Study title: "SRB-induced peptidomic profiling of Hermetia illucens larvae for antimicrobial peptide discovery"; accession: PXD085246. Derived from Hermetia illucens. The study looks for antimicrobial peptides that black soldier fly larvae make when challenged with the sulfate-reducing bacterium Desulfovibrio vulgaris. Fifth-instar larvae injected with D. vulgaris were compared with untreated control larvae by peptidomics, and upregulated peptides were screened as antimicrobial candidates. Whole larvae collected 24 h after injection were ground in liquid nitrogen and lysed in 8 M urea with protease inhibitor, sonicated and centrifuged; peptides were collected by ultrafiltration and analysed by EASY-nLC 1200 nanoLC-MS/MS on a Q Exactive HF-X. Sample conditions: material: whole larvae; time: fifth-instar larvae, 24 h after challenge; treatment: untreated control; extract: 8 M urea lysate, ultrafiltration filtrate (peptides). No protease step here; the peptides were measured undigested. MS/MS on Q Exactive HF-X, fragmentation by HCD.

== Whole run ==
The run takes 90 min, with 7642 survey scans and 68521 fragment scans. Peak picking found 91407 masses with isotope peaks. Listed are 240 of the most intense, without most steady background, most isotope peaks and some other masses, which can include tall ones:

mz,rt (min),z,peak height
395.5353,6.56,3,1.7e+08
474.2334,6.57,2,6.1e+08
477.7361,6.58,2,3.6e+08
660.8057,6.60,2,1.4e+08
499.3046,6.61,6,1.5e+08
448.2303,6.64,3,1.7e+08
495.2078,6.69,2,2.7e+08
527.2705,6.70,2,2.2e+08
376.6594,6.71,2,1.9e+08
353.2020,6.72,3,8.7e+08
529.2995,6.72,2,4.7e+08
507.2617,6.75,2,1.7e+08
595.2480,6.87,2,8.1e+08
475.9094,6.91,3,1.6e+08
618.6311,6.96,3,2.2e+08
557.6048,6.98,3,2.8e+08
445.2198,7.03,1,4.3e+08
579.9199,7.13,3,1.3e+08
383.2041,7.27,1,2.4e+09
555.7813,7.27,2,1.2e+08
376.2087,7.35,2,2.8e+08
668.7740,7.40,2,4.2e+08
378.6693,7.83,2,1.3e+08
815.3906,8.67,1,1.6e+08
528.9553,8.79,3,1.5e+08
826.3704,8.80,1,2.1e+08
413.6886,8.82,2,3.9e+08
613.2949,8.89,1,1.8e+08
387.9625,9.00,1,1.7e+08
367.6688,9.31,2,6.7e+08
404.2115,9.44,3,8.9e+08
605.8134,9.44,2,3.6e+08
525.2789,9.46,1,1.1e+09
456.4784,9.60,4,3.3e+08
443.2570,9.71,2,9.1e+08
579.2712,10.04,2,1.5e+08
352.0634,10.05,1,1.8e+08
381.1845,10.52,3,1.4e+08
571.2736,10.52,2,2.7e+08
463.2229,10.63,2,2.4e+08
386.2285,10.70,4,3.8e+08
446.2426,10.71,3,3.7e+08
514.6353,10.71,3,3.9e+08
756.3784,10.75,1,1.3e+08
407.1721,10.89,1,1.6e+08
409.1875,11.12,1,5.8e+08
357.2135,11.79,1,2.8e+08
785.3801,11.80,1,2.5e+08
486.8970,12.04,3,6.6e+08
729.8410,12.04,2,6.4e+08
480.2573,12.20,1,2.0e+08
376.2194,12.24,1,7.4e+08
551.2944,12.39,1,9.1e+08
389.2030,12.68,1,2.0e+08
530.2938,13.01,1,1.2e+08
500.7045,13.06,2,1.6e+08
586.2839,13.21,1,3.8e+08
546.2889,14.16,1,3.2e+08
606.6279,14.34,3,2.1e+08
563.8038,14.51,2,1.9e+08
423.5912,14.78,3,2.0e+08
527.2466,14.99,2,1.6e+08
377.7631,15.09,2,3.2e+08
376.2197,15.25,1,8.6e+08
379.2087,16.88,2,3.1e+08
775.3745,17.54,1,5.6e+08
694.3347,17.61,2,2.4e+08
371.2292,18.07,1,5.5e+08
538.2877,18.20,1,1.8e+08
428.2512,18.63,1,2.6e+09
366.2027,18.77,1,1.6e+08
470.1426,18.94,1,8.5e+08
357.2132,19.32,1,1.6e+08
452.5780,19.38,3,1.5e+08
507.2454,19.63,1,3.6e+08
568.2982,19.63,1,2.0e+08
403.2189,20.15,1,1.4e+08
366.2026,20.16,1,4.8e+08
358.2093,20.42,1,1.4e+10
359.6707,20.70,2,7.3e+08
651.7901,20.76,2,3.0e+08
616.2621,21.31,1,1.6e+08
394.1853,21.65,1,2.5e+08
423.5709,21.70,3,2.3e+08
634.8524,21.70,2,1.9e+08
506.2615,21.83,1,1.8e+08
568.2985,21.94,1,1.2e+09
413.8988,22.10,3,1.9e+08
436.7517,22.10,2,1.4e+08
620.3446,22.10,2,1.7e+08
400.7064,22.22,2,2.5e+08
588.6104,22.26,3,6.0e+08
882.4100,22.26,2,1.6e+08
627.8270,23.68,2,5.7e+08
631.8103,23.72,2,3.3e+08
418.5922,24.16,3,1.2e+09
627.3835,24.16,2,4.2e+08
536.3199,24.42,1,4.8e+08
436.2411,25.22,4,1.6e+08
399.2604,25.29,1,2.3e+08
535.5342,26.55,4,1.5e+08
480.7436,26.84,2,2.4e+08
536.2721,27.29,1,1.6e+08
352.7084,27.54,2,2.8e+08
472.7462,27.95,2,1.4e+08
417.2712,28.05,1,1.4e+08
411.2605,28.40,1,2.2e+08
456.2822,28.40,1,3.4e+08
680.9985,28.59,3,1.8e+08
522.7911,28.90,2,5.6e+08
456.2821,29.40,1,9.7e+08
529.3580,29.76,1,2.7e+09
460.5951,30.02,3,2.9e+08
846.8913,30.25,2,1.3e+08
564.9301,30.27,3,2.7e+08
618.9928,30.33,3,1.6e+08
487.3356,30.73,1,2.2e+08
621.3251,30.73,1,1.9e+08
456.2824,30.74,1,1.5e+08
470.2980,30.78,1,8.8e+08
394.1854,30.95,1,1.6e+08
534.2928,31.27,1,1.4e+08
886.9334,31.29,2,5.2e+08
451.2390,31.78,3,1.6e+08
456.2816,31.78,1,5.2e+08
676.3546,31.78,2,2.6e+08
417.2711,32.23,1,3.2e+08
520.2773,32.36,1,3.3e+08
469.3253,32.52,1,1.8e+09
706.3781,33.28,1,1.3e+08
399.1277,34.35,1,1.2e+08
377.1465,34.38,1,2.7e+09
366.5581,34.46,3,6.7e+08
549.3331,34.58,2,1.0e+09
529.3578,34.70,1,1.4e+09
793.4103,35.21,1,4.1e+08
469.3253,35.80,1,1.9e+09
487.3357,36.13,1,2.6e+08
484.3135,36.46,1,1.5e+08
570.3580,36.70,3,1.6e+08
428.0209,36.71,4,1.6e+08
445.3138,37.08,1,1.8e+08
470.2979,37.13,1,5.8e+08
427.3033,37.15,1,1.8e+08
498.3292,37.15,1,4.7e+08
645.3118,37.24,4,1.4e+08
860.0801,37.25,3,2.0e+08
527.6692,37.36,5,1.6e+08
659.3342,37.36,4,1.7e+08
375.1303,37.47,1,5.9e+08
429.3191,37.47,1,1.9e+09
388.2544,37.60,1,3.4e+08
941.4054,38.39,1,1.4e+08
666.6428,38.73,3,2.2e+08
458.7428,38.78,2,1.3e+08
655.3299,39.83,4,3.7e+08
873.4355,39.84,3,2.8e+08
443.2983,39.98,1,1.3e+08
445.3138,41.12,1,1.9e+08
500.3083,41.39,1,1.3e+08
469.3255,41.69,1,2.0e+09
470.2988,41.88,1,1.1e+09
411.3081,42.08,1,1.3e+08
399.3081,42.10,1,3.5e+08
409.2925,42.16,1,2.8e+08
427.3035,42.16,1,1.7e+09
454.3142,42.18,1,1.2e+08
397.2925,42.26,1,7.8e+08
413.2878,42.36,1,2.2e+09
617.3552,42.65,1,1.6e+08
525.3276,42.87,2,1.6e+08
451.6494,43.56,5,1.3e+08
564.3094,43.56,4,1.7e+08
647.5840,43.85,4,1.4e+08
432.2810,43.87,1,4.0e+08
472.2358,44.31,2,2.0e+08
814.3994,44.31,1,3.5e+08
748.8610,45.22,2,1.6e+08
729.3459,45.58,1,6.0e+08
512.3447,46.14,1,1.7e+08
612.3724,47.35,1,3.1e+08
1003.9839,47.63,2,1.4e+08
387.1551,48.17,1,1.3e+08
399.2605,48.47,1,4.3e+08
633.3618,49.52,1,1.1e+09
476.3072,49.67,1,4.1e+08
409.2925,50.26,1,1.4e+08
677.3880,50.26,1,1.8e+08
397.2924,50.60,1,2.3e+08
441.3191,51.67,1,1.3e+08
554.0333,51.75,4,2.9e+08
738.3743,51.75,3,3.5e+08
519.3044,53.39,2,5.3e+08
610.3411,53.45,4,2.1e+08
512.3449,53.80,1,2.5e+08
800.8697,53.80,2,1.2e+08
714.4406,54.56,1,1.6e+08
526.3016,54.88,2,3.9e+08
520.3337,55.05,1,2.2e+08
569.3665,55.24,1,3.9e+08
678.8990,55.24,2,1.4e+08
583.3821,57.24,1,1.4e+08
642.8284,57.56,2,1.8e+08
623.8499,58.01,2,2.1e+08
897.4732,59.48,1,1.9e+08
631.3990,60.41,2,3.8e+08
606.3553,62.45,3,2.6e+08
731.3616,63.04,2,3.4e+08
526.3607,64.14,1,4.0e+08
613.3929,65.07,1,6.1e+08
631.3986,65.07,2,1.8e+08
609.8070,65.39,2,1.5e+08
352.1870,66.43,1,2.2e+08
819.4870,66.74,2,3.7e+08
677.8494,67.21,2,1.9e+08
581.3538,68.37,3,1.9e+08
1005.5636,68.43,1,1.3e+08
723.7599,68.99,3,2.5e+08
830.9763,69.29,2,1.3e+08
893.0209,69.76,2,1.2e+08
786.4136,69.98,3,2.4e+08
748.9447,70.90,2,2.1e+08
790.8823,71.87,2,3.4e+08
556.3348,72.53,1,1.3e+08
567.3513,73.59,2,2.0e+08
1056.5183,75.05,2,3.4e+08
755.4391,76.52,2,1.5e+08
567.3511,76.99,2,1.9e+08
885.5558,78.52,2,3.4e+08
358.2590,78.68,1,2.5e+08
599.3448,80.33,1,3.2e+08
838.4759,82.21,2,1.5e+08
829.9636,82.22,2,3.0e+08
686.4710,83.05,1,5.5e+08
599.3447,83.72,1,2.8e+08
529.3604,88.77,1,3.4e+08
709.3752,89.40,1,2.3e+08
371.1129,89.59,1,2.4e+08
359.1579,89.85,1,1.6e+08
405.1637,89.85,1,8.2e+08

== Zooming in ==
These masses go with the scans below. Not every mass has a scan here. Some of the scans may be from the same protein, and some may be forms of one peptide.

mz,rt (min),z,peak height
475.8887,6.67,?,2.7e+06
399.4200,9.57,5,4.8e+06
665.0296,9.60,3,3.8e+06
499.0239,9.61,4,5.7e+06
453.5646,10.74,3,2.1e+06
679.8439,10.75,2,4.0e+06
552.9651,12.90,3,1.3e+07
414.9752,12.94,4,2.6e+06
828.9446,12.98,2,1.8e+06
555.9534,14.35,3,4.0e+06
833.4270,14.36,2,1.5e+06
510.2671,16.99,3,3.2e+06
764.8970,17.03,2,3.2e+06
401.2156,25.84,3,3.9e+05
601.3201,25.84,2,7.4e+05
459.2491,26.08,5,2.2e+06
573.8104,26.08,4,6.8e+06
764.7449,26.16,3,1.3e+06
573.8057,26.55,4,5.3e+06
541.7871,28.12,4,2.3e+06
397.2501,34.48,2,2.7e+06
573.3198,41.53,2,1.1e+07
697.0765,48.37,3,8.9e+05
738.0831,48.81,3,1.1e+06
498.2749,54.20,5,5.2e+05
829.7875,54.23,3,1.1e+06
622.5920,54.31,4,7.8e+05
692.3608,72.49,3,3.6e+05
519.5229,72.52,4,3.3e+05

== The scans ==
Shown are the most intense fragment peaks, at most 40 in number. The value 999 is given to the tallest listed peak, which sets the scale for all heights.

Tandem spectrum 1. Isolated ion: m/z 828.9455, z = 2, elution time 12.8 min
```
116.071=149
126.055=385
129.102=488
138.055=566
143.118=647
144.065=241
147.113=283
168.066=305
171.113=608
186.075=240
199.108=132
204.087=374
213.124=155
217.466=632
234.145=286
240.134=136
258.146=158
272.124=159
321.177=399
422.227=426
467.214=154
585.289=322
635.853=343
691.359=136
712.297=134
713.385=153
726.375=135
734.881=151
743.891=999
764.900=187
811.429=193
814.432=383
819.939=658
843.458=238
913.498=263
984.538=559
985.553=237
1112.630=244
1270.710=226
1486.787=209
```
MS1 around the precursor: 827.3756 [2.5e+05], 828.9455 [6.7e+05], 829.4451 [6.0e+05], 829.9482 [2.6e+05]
Leading candidate: AVSEGTKAVTKYTSSK
Confidence: 0.99
Close rivals: none found
Source protein: Histone H2B (HERILL_LOCUS13999, A0A7R8V2E0)
Peak labels:
743.891: y14++
819.939: precursor-H2O++
143.118: a2+
171.113: b2+
984.538: y9+
129.102: y1-H2O+
422.227: y4+
321.177: y3+
814.432: y7+
635.853: y12++
585.289: y5+
234.145: y2+
147.113: y1+
913.498: y8+
1112.630: y10+
843.458: b9+
1270.710: y12+
1486.787: y14+
258.146: b3+
713.385: y6+
734.881: y14-H2O++
240.134: b3-H2O+
726.375: b8-H2O+

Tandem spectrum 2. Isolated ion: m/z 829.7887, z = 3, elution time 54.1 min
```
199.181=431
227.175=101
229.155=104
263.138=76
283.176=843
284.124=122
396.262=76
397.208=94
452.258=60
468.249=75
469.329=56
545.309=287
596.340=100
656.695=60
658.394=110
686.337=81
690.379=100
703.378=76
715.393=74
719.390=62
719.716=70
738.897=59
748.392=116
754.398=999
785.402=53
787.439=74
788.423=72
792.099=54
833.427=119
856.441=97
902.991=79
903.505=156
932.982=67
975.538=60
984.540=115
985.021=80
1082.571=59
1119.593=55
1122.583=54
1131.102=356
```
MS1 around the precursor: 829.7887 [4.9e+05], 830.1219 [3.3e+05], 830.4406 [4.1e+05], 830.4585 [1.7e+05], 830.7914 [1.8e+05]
Leading candidate: LLPGELAKHAVSEGTKAVTKYTSS
Confidence: 0.90
Close rivals: none found
Source protein: Histone H2B (HERILL_LOCUS13999, A0A7R8V2E0)
Peak labels:
754.398: y22+++
199.181: a2+
1131.102: y22++
284.124: PGE internal
833.427: y16++
984.540: y9+
227.175: b2+
596.340: PGELAK internal
856.441: y8+
397.208: LPGE internal
686.337: y6+
468.249: PGELA internal
932.982: y18++
1082.571: y21++
1122.583: y22-NH3++
785.402: y7+

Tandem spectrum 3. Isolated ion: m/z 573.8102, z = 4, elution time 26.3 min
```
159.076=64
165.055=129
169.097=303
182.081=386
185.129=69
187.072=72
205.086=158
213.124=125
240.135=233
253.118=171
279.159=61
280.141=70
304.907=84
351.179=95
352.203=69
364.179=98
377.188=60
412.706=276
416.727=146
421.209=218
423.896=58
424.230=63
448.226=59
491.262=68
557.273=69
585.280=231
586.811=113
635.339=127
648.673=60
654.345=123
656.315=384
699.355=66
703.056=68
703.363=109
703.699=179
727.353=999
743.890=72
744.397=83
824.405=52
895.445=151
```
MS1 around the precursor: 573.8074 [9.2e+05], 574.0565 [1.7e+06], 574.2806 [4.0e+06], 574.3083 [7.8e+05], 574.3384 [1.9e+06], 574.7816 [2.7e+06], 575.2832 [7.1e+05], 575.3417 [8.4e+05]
Leading candidate: GELAKHAVSEGTKAVTKYTSSK
Confidence: 0.60
Close rivals: none found
Source protein: Histone H2B (HERILL_LOCUS13999, A0A7R8V2E0), if the peptide is right
Peak labels:
585.280: y5+
744.397: y14++ isotope
187.072: b2+
743.890: y14++
159.076: a2+
424.230: y12+++

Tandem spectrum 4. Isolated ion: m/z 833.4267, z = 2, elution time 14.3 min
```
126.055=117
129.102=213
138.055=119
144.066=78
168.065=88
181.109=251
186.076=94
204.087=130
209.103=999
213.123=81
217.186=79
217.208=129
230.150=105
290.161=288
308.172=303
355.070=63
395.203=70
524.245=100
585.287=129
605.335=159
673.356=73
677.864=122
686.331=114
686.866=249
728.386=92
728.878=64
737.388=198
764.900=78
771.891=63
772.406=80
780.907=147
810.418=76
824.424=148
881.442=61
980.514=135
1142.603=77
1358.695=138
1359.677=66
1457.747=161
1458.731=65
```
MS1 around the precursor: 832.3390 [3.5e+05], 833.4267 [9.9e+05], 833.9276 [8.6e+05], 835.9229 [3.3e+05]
Leading candidate: HAVSEGTKAVTKYTSS
Confidence: 0.99
Close rivals: none found
Source protein: Histone H2B (HERILL_LOCUS13999, A0A7R8V2E0)
Peak labels:
209.103: b2+
308.172: b3+
290.161: b3-H2O+
181.109: a2+
686.866: b13++
737.388: b14++
1457.747: y14+
605.335: b12++
824.424: precursor-H2O++
780.907: b15++
980.514: b10+
585.287: y5+
677.864: b13-H2O++
686.331: y6+
230.150: TK internal
524.245: b5+
728.386: b14-H2O++
764.900: y15++
1142.603: y11+
810.418: b8+
395.203: b4+
728.878: b14-NH3++
771.891: b15-H2O++
881.442: b9+

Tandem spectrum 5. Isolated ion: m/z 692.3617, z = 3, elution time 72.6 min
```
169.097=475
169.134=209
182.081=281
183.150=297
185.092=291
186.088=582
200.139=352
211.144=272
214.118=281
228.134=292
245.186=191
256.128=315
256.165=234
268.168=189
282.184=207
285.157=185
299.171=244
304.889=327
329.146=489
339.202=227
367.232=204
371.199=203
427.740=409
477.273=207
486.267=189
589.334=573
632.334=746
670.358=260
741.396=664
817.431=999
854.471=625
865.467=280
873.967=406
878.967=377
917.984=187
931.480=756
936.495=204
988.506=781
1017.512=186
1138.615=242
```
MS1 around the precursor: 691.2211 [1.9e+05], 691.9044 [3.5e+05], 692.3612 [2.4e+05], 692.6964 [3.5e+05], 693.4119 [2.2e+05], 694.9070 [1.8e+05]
Leading candidate: VNDIFERIAAEASRLAHY
Confidence: 0.90
Close rivals: none found
Source protein: Histone H2B (HERILL_LOCUS13999, A0A7R8V2E0)
Peak labels:
817.431: y7+
988.506: y17++
931.480: y16++
329.146: b3+
873.967: y15++
878.967: b16++
214.118: b2+
182.081: y1+
670.358: y12-H2O++
256.165: IAA internal
1017.512: y9+

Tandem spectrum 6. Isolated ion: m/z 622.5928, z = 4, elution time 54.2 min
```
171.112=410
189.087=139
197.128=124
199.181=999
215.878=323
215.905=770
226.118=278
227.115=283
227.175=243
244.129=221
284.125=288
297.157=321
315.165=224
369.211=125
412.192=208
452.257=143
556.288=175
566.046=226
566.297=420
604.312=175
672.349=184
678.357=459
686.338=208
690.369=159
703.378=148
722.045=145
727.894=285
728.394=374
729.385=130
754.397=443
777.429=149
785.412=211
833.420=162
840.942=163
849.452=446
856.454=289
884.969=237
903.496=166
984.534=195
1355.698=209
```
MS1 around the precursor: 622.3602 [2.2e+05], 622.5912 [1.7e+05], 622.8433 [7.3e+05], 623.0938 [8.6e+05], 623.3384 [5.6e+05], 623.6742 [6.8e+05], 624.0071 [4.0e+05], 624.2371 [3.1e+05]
Same neutral mass as scan 2, in a different charge state and at about the same time. The peaks in common include scan 2's b2+, y6+, y7+, y8+, y9+, y16++ and y22+++.
Leading candidate: LLPGELAKHAVSEGTKAVTKYTSS
Confidence: 0.90
Close rivals: none found
Source protein: Histone H2B (HERILL_LOCUS13999, A0A7R8V2E0)
Peak labels:
199.181: a2+
754.397: y22+++
566.297: y22++++ isotope
856.454: y8+
284.125: PGE internal
227.175: b2+
566.046: y22++++
785.412: y7+
686.338: y6+
984.534: y9+
833.420: y16++
722.045: y21+++
729.385: y14++
Probable co-eluting peptide: VAGSVVGAGADKALFIANHA/3 at m/z 623.34, with b2+ 171.112, y2+ 227.115, b4+ 315.165, y4+ 412.192, y6+ 672.349, y14+ 1355.698

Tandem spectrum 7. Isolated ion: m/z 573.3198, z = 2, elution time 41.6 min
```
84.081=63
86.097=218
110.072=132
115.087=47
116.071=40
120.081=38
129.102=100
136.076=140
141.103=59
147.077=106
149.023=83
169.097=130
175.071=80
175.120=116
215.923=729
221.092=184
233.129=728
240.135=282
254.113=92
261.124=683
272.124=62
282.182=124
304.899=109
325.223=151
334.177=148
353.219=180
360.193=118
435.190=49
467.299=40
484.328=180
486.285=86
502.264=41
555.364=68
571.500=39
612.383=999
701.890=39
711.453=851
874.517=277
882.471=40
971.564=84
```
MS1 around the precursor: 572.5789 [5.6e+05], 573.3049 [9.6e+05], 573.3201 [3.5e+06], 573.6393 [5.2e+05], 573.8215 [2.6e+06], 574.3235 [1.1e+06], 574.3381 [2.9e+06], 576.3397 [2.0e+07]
Leading candidate: no reliable match

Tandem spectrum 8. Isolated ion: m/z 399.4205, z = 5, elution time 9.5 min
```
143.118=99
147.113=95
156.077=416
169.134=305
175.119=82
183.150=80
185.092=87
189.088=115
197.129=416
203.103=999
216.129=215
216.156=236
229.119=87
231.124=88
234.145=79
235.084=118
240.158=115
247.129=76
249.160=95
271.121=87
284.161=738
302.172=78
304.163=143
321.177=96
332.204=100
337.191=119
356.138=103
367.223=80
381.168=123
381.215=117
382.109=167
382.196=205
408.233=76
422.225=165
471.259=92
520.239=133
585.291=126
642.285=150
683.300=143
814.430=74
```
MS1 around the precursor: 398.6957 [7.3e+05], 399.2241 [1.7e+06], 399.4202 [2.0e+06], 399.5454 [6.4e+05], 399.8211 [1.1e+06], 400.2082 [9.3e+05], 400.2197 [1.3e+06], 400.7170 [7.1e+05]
Relative to scan 1, the neutral mass is about 336.19 Da heavier. The peaks in common include scan 1's y1+, y2+, y3+, y4+, y5+ and y7+.
Leading candidate: AKHAVSEGTKAVTKYTSSK
Confidence: 0.90
Close rivals: none found
Source protein: Histone H2B (HERILL_LOCUS13999, A0A7R8V2E0)
Peak labels:
203.103: y4-NH3++
422.225: y4+
585.291: y5+
321.177: y3+
147.113: y1+
234.145: y2+
408.233: b4+
814.430: y7+

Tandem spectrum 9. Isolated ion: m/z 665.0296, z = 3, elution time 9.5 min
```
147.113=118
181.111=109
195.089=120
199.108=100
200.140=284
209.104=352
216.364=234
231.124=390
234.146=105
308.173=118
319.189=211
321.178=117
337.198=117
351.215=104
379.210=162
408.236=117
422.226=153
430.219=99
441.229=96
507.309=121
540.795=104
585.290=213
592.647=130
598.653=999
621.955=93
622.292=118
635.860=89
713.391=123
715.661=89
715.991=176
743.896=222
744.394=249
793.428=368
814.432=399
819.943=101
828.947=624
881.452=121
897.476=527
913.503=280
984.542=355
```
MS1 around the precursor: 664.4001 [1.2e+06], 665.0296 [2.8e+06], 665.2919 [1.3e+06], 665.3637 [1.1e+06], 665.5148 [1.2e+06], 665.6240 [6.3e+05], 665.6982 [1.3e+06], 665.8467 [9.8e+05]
The same neutral mass as scan 8, at another charge and at about the same time. The peaks in common include that scan's b4+, y1+, y2+, y3+, y4+, y5+ and y7+.
Leading candidate: AKHAVSEGTKAVTKYTSSK
Confidence: 0.99
Close rivals: none found
Source protein: Histone H2B (HERILL_LOCUS13999, A0A7R8V2E0)
Peak labels:
598.653: y17+++
828.947: y16++
897.476: y17++
814.432: y7+
793.428: y15++
984.542: y9+
209.104: HA internal
200.140: b2+
913.503: y8+
744.394: y14++ isotope
743.896: y14++
585.290: y5+
319.189: b3-H2O+
422.226: y4+
713.391: y6+
507.309: b5+
881.452: b9+
308.173: HAV internal
147.113: y1+
321.178: y3+
337.198: b3+
408.236: b4+
181.111: HA-CO internal
234.146: y2+
540.795: b11++
819.943: y16-H2O++
441.229: b9++
635.860: y12++

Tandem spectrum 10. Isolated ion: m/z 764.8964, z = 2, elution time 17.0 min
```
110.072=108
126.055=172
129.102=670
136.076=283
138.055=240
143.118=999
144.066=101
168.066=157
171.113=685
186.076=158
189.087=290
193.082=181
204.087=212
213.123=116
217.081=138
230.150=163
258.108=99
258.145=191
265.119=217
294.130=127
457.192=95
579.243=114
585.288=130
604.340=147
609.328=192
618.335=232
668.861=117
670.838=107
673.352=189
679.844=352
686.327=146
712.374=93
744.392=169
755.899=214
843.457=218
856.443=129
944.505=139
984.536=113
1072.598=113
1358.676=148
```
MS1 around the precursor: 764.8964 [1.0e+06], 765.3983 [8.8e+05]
Compared with scan 1, this peptide measures about 128.10 Da lighter. Shared peaks include scan 1's b2+, b3+ and b9+. Moved by the same mass: that scan's y3+ to 193.082 (y2+ here), y4+ to 294.130 (y3+ here), y5+ to 457.192 (y4+ here), y6+ to 585.288 (y5+ here), y9+ to 856.443 (y8+ here).
Leading candidate: AVSEGTKAVTKYTSS
Confidence: 0.99
Close rivals: none found
Source protein: Histone H2B (HERILL_LOCUS13999, A0A7R8V2E0)
Peak labels:
143.118: a2+
171.113: b2+
679.844: y13++
189.087: TS internal
136.076: immonium Y
618.335: b12++
843.457: b9+
265.119: YT internal
609.328: b12-H2O++
258.145: b3+
673.352: b7+
193.082: y2+
744.392: b8+
230.150: a3+
1358.676: y13+
944.505: b10+
217.081: SE internal
585.288: y5+
856.443: y8+
294.130: y3+
668.861: b13++
984.536: y9+
1072.598: b11+
670.838: y13-H2O++
457.192: y4+
712.374: b14++

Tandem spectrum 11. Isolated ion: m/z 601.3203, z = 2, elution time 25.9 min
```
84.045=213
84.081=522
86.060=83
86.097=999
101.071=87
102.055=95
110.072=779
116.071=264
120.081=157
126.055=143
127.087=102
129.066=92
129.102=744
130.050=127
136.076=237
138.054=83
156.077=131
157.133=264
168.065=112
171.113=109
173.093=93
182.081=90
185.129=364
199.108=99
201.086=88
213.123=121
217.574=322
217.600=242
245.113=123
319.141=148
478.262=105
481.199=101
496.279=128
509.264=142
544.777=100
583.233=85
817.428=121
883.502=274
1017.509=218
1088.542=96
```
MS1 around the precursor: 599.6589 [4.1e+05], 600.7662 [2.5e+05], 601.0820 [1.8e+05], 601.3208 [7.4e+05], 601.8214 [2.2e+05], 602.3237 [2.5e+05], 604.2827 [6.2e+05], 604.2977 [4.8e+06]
Against scan 5, the neutral mass is about 873.44 Da lighter. The peaks in common include that scan's y1+, y7+ and y9+.
Leading candidate: IAAEASRLAHY
Confidence: 0.99
Close rivals: none found
Source protein: Histone H2B (HERILL_LOCUS13999, A0A7R8V2E0)
Peak labels:
86.097: immonium L/I
110.072: immonium H
185.129: b2+
883.502: b9+
157.133: a2+
136.076: immonium Y
1017.509: y9+
84.045: immonium E-H2O
319.141: y2+
509.264: y9++
817.428: y7+
544.777: y10++
1088.542: y10+
102.055: immonium E
173.093: AE-CO internal
182.081: y1+
201.086: AE internal

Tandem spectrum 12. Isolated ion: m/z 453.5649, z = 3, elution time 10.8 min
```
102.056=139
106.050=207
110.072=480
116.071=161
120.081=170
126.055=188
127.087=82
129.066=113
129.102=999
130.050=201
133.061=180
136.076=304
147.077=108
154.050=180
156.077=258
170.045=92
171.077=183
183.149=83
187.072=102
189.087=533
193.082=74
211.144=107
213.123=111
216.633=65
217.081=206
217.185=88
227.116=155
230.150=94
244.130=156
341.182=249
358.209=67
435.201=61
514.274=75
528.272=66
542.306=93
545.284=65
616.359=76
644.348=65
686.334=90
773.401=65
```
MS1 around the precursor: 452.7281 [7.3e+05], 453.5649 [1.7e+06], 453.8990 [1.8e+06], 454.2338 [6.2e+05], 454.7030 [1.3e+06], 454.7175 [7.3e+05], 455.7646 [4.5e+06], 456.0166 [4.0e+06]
Leading candidate: SEGTKAVTKYTSS
Confidence: 0.90
Close rivals: none found
Source protein: Histone H2B (HERILL_LOCUS13999, A0A7R8V2E0)
Peak labels:
189.087: a2+
136.076: immonium Y
106.050: y1+
217.081: b2+
102.056: immonium E
686.334: y6+
193.082: y2+
358.209: GTKA internal

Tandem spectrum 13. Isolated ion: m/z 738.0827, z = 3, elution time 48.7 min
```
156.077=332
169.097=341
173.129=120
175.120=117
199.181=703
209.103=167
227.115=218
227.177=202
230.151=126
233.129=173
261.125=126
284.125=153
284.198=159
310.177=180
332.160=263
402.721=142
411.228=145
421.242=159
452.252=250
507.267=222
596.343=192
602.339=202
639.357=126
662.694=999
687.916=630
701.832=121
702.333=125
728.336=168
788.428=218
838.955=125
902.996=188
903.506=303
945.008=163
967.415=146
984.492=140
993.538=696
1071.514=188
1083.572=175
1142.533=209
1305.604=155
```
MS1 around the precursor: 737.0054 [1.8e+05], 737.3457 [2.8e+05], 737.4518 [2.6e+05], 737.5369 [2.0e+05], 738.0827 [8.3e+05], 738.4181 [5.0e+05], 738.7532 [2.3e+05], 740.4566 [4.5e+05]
Compared with scan 6, the neutral mass is about 275.12 Da lighter. Shared peaks include that scan's b2+. Moved by the same mass, divided by the ion's charge: that scan's y6+ to 411.228 (y3+ here), y22+++ to 662.694 (y19+++ here).
Leading candidate: LLPGELAKHAVSEGTKAVTKY
Confidence: 0.90
Close rivals: none found
Source protein: Histone H2B (HERILL_LOCUS13999, A0A7R8V2E0)
Peak labels:
662.694: y19+++
199.181: a2+
993.538: y19++
227.177: b2+
596.343: PGELAK internal
310.177: y2+
1083.572: y10+
945.008: y18++
284.125: PGE internal
411.228: y3+

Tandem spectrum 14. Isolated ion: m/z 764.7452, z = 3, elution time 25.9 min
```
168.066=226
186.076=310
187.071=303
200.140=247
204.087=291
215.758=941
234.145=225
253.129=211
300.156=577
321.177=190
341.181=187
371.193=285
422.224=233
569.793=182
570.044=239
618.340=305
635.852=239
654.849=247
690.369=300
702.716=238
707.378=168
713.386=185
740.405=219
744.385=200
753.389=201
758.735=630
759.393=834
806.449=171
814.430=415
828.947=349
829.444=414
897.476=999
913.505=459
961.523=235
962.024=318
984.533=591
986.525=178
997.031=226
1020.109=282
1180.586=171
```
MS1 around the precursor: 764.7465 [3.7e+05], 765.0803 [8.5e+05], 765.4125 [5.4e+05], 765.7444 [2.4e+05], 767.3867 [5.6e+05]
Relative to scan 9, the neutral mass is about 299.15 Da heavier. Shared peaks include that scan's y4+, y6+, y7+, y8+, y9+, y12++, y16++ and y17++. Moved by the same mass, divided by the ion's charge: that scan's b4+ to 707.378 (b7+ here), b5+ to 806.449 (b8+ here), b9+ to 1180.586 (b12+ here), b11++ to 690.369 (b14++ here).
Leading candidate: GELAKHAVSEGTKAVTKYTSSK
Confidence: 0.99
Close rivals: none found
Source protein: Histone H2B (HERILL_LOCUS13999, A0A7R8V2E0)
Peak labels:
897.476: y17++
758.735: precursor-H2O+++
984.533: y9+
300.156: b3+
913.505: y8+
814.430: y7+
829.444: y16++ isotope
828.947: y16++
962.024: y18++ isotope
618.340: b6-H2O+
187.071: b2+
690.369: b14++
371.193: b4+
654.849: b13++
200.140: AK internal
635.852: y12++
961.523: y18++
422.224: y4+
997.031: y19++
234.145: y2+
321.177: y3+
713.386: y6+
986.525: b19++
806.449: b8+
1180.586: b12+
707.378: b7+

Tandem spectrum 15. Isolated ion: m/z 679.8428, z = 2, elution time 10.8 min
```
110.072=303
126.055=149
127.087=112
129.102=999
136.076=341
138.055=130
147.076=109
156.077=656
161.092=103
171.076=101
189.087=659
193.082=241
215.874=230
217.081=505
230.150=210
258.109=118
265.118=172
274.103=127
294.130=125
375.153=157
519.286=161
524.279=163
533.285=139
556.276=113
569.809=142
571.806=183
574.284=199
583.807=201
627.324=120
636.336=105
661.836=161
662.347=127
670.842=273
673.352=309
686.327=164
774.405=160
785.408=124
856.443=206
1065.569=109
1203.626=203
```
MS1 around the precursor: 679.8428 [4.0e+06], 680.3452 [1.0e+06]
The same neutral mass as scan 12, in a different charge state and at about the same time. Shared peaks include scan 12's b2+, y2+ and y6+.
Leading candidate: SEGTKAVTKYTSS
Confidence: 0.99
Close rivals: none found
Source protein: Histone H2B (HERILL_LOCUS13999, A0A7R8V2E0)
Peak labels:
189.087: a2+
217.081: b2+
136.076: immonium Y
673.352: b7+
670.842: precursor-H2O++
193.082: y2+
230.150: TK internal
856.443: y8+
583.807: b11++
574.284: b6+
571.806: y11++
265.118: YT internal
686.327: y6+
524.279: b10-H2O++
774.405: b8+
375.153: b4+
533.285: b10++
274.103: b3+
294.130: y3+
785.408: y7+
627.324: b12++
556.276: b6-H2O+
1065.569: b10+
636.336: y12++

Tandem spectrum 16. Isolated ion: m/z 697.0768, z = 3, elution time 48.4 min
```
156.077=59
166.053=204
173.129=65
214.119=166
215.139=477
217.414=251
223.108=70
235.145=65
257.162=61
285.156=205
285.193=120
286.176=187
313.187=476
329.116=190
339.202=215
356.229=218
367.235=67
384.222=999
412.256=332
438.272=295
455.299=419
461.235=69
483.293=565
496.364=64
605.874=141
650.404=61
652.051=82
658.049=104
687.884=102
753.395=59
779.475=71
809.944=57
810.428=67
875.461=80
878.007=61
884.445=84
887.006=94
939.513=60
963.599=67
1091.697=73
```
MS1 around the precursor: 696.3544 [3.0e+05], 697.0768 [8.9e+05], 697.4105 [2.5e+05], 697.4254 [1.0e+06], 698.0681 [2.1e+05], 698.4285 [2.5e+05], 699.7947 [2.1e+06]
Leading candidate: RLLLPGELAKHAVSEGTKAV
Confidence: 0.90
Close rivals: none found
Source protein: Histone H2B (HERILL_LOCUS13999, A0A7R8V2E0)
Peak labels:
438.272: b8-NH3++
605.874: b11-H2O++
887.006: b17++
1091.697: b10+
779.475: b7+
963.599: b9+
496.364: b4+
878.007: b17-H2O++
650.404: b12++

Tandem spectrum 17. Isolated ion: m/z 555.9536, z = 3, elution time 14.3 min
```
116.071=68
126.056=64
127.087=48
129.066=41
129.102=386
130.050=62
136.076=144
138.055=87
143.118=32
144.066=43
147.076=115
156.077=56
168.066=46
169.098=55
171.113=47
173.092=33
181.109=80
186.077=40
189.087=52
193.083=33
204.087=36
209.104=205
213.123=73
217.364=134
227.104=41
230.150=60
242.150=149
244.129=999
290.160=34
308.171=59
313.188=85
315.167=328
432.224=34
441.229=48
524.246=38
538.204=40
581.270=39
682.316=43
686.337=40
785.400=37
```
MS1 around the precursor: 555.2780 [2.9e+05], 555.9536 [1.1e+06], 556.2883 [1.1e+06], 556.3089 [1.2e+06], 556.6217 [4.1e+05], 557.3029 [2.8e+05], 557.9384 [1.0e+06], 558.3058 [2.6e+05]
Same neutral mass as scan 4, at another charge and at about the same time. Recurring here: that scan's b2+, b3+, b5+ and y6+.
Leading candidate: HAVSEGTKAVTKYTSS
Confidence: 0.99
Close rivals: none found
Source protein: Histone H2B (HERILL_LOCUS13999, A0A7R8V2E0)
Peak labels:
209.104: b2+
136.076: immonium Y
181.109: a2+
308.171: b3+
441.229: b9++
682.316: b7+
686.337: y6+
581.270: b6+
524.246: b5+
785.400: y7+
290.160: b3-H2O+
432.224: b9-H2O++
193.083: y2+

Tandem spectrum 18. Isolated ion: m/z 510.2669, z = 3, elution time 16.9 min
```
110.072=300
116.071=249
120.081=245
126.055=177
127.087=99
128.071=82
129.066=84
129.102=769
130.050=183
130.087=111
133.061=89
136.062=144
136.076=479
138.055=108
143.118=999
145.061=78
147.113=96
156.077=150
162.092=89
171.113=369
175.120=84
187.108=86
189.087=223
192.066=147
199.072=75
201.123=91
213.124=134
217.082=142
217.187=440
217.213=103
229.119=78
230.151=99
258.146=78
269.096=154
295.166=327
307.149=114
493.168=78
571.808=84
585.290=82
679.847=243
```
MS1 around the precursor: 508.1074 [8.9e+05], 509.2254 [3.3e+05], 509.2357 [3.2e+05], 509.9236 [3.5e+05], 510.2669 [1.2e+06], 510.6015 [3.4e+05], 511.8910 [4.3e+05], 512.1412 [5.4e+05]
The same neutral mass as scan 10, at another charge and at about the same time. The peaks in common include scan 10's b2+, b3+, y5+ and y13++.
Leading candidate: AVSEGTKAVTKYTSS
Confidence: 0.90
Close rivals: none found
Source protein: Histone H2B (HERILL_LOCUS13999, A0A7R8V2E0)
Peak labels:
143.118: a2+
136.076: immonium Y
171.113: b2+
679.847: y13++
230.151: a3+
571.808: y11++
585.290: y5+
258.146: b3+

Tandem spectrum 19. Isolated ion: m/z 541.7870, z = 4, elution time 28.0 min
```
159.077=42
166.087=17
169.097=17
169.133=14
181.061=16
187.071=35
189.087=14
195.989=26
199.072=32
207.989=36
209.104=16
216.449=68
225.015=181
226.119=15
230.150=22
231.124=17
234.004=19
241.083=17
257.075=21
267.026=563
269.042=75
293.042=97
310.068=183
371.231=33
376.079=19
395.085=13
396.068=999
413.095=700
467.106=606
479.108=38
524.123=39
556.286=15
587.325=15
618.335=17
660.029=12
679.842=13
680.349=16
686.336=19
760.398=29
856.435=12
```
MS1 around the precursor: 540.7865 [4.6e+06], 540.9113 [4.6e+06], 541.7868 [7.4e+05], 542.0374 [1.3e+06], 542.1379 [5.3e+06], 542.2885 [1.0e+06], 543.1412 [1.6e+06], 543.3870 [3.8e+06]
Compared with scan 14, this peptide measures about 128.09 Da lighter. Shared peaks include that scan's b2+. Shifted by that mass: scan 14's y7+ to 686.336 (y6+ here), y9+ to 856.435 (y8+ here).
Leading candidate: GELAKHAVSEGTKAVTKYTSS
Confidence: 0.60
Close rivals: none found
Source protein: Histone H2B (HERILL_LOCUS13999, A0A7R8V2E0), if the peptide is right
Peak labels:
159.077: a2+
187.071: b2+
686.336: y6+
618.335: b6-H2O+
680.349: y13++ isotope
679.842: y13++
856.435: y8+
660.029: y19+++

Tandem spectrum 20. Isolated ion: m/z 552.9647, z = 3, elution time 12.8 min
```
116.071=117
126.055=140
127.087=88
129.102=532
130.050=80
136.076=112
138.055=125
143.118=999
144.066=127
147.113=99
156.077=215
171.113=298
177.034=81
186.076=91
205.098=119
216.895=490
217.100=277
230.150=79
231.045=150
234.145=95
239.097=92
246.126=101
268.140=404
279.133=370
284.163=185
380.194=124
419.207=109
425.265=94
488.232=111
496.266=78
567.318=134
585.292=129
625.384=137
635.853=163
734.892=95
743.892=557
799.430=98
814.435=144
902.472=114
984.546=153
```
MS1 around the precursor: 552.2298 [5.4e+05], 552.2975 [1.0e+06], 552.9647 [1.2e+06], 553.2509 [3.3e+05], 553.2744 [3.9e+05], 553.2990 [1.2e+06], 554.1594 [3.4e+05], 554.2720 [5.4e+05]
Same neutral mass as scan 1, in a different charge state and at about the same time. The peaks in common include scan 1's b2+, y1+, y2+, y5+, y7+, y9+, y12++ and y14++.
Leading candidate: AVSEGTKAVTKYTSSK
Confidence: 0.90
Close rivals: none found
Source protein: Histone H2B (HERILL_LOCUS13999, A0A7R8V2E0)
Peak labels:
143.118: a2+
743.892: y14++
129.102: y1-H2O+
171.113: b2+
635.853: y12++
984.546: y9+
814.435: y7+
585.292: y5+
136.076: immonium Y
147.113: y1+
234.145: y2+
734.892: y14-H2O++
230.150: a3+
496.266: y14+++

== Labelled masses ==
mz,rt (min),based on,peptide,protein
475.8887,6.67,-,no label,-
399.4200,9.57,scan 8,AKHAVSEGTKAVTKYTSSK,Histone H2B (A0A7R8V2E0)
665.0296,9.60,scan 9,AKHAVSEGTKAVTKYTSSK,Histone H2B (A0A7R8V2E0)
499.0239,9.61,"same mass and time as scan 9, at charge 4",AKHAVSEGTKAVTKYTSSK,Histone H2B (A0A7R8V2E0)
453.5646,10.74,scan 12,SEGTKAVTKYTSS,Histone H2B (A0A7R8V2E0)
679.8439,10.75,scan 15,SEGTKAVTKYTSS,Histone H2B (A0A7R8V2E0)
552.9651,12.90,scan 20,AVSEGTKAVTKYTSSK,Histone H2B (A0A7R8V2E0)
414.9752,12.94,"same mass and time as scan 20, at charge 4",AVSEGTKAVTKYTSSK,Histone H2B (A0A7R8V2E0)
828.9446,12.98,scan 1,AVSEGTKAVTKYTSSK,Histone H2B (A0A7R8V2E0)
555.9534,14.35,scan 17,HAVSEGTKAVTKYTSS,Histone H2B (A0A7R8V2E0)
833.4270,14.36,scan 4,HAVSEGTKAVTKYTSS,Histone H2B (A0A7R8V2E0)
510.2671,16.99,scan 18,AVSEGTKAVTKYTSS,Histone H2B (A0A7R8V2E0)
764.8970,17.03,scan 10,AVSEGTKAVTKYTSS,Histone H2B (A0A7R8V2E0)
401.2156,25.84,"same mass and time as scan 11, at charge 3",IAAEASRLAHY,Histone H2B (A0A7R8V2E0)
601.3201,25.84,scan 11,IAAEASRLAHY,Histone H2B (A0A7R8V2E0)
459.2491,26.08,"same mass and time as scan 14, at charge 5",GELAKHAVSEGTKAVTKYTSSK,Histone H2B (A0A7R8V2E0)
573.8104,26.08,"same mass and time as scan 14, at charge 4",GELAKHAVSEGTKAVTKYTSSK,Histone H2B (A0A7R8V2E0)
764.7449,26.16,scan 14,GELAKHAVSEGTKAVTKYTSSK,Histone H2B (A0A7R8V2E0)
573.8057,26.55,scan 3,GELAKHAVSEGTKAVTKYTSSK (uncertain),"Histone H2B (A0A7R8V2E0), if the peptide is right"
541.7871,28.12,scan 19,GELAKHAVSEGTKAVTKYTSS (uncertain),"Histone H2B (A0A7R8V2E0), if the peptide is right"
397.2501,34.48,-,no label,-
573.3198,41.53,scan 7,no label,-
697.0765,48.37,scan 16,RLLLPGELAKHAVSEGTKAV,Histone H2B (A0A7R8V2E0)
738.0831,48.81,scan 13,LLPGELAKHAVSEGTKAVTKY,Histone H2B (A0A7R8V2E0)
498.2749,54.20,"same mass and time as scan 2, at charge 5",LLPGELAKHAVSEGTKAVTKYTSS,Histone H2B (A0A7R8V2E0)
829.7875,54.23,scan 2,LLPGELAKHAVSEGTKAVTKYTSS,Histone H2B (A0A7R8V2E0)
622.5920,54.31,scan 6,LLPGELAKHAVSEGTKAVTKYTSS,Histone H2B (A0A7R8V2E0)
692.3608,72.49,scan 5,VNDIFERIAAEASRLAHY,Histone H2B (A0A7R8V2E0)
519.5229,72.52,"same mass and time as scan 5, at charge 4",VNDIFERIAAEASRLAHY,Histone H2B (A0A7R8V2E0)

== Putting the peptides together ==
- Scans 1, 2, 4, 5, 6, 8, 9, 10, 11, 12, 13, 14, 15, 16, 17, 18 and 20: 11 peptides of Histone H2B (HERILL_LOCUS13999, A0A7R8V2E0). These scans cover residues 64-81 and 97-123 of its 123 residues. Scans 3 and 19 may belong here too.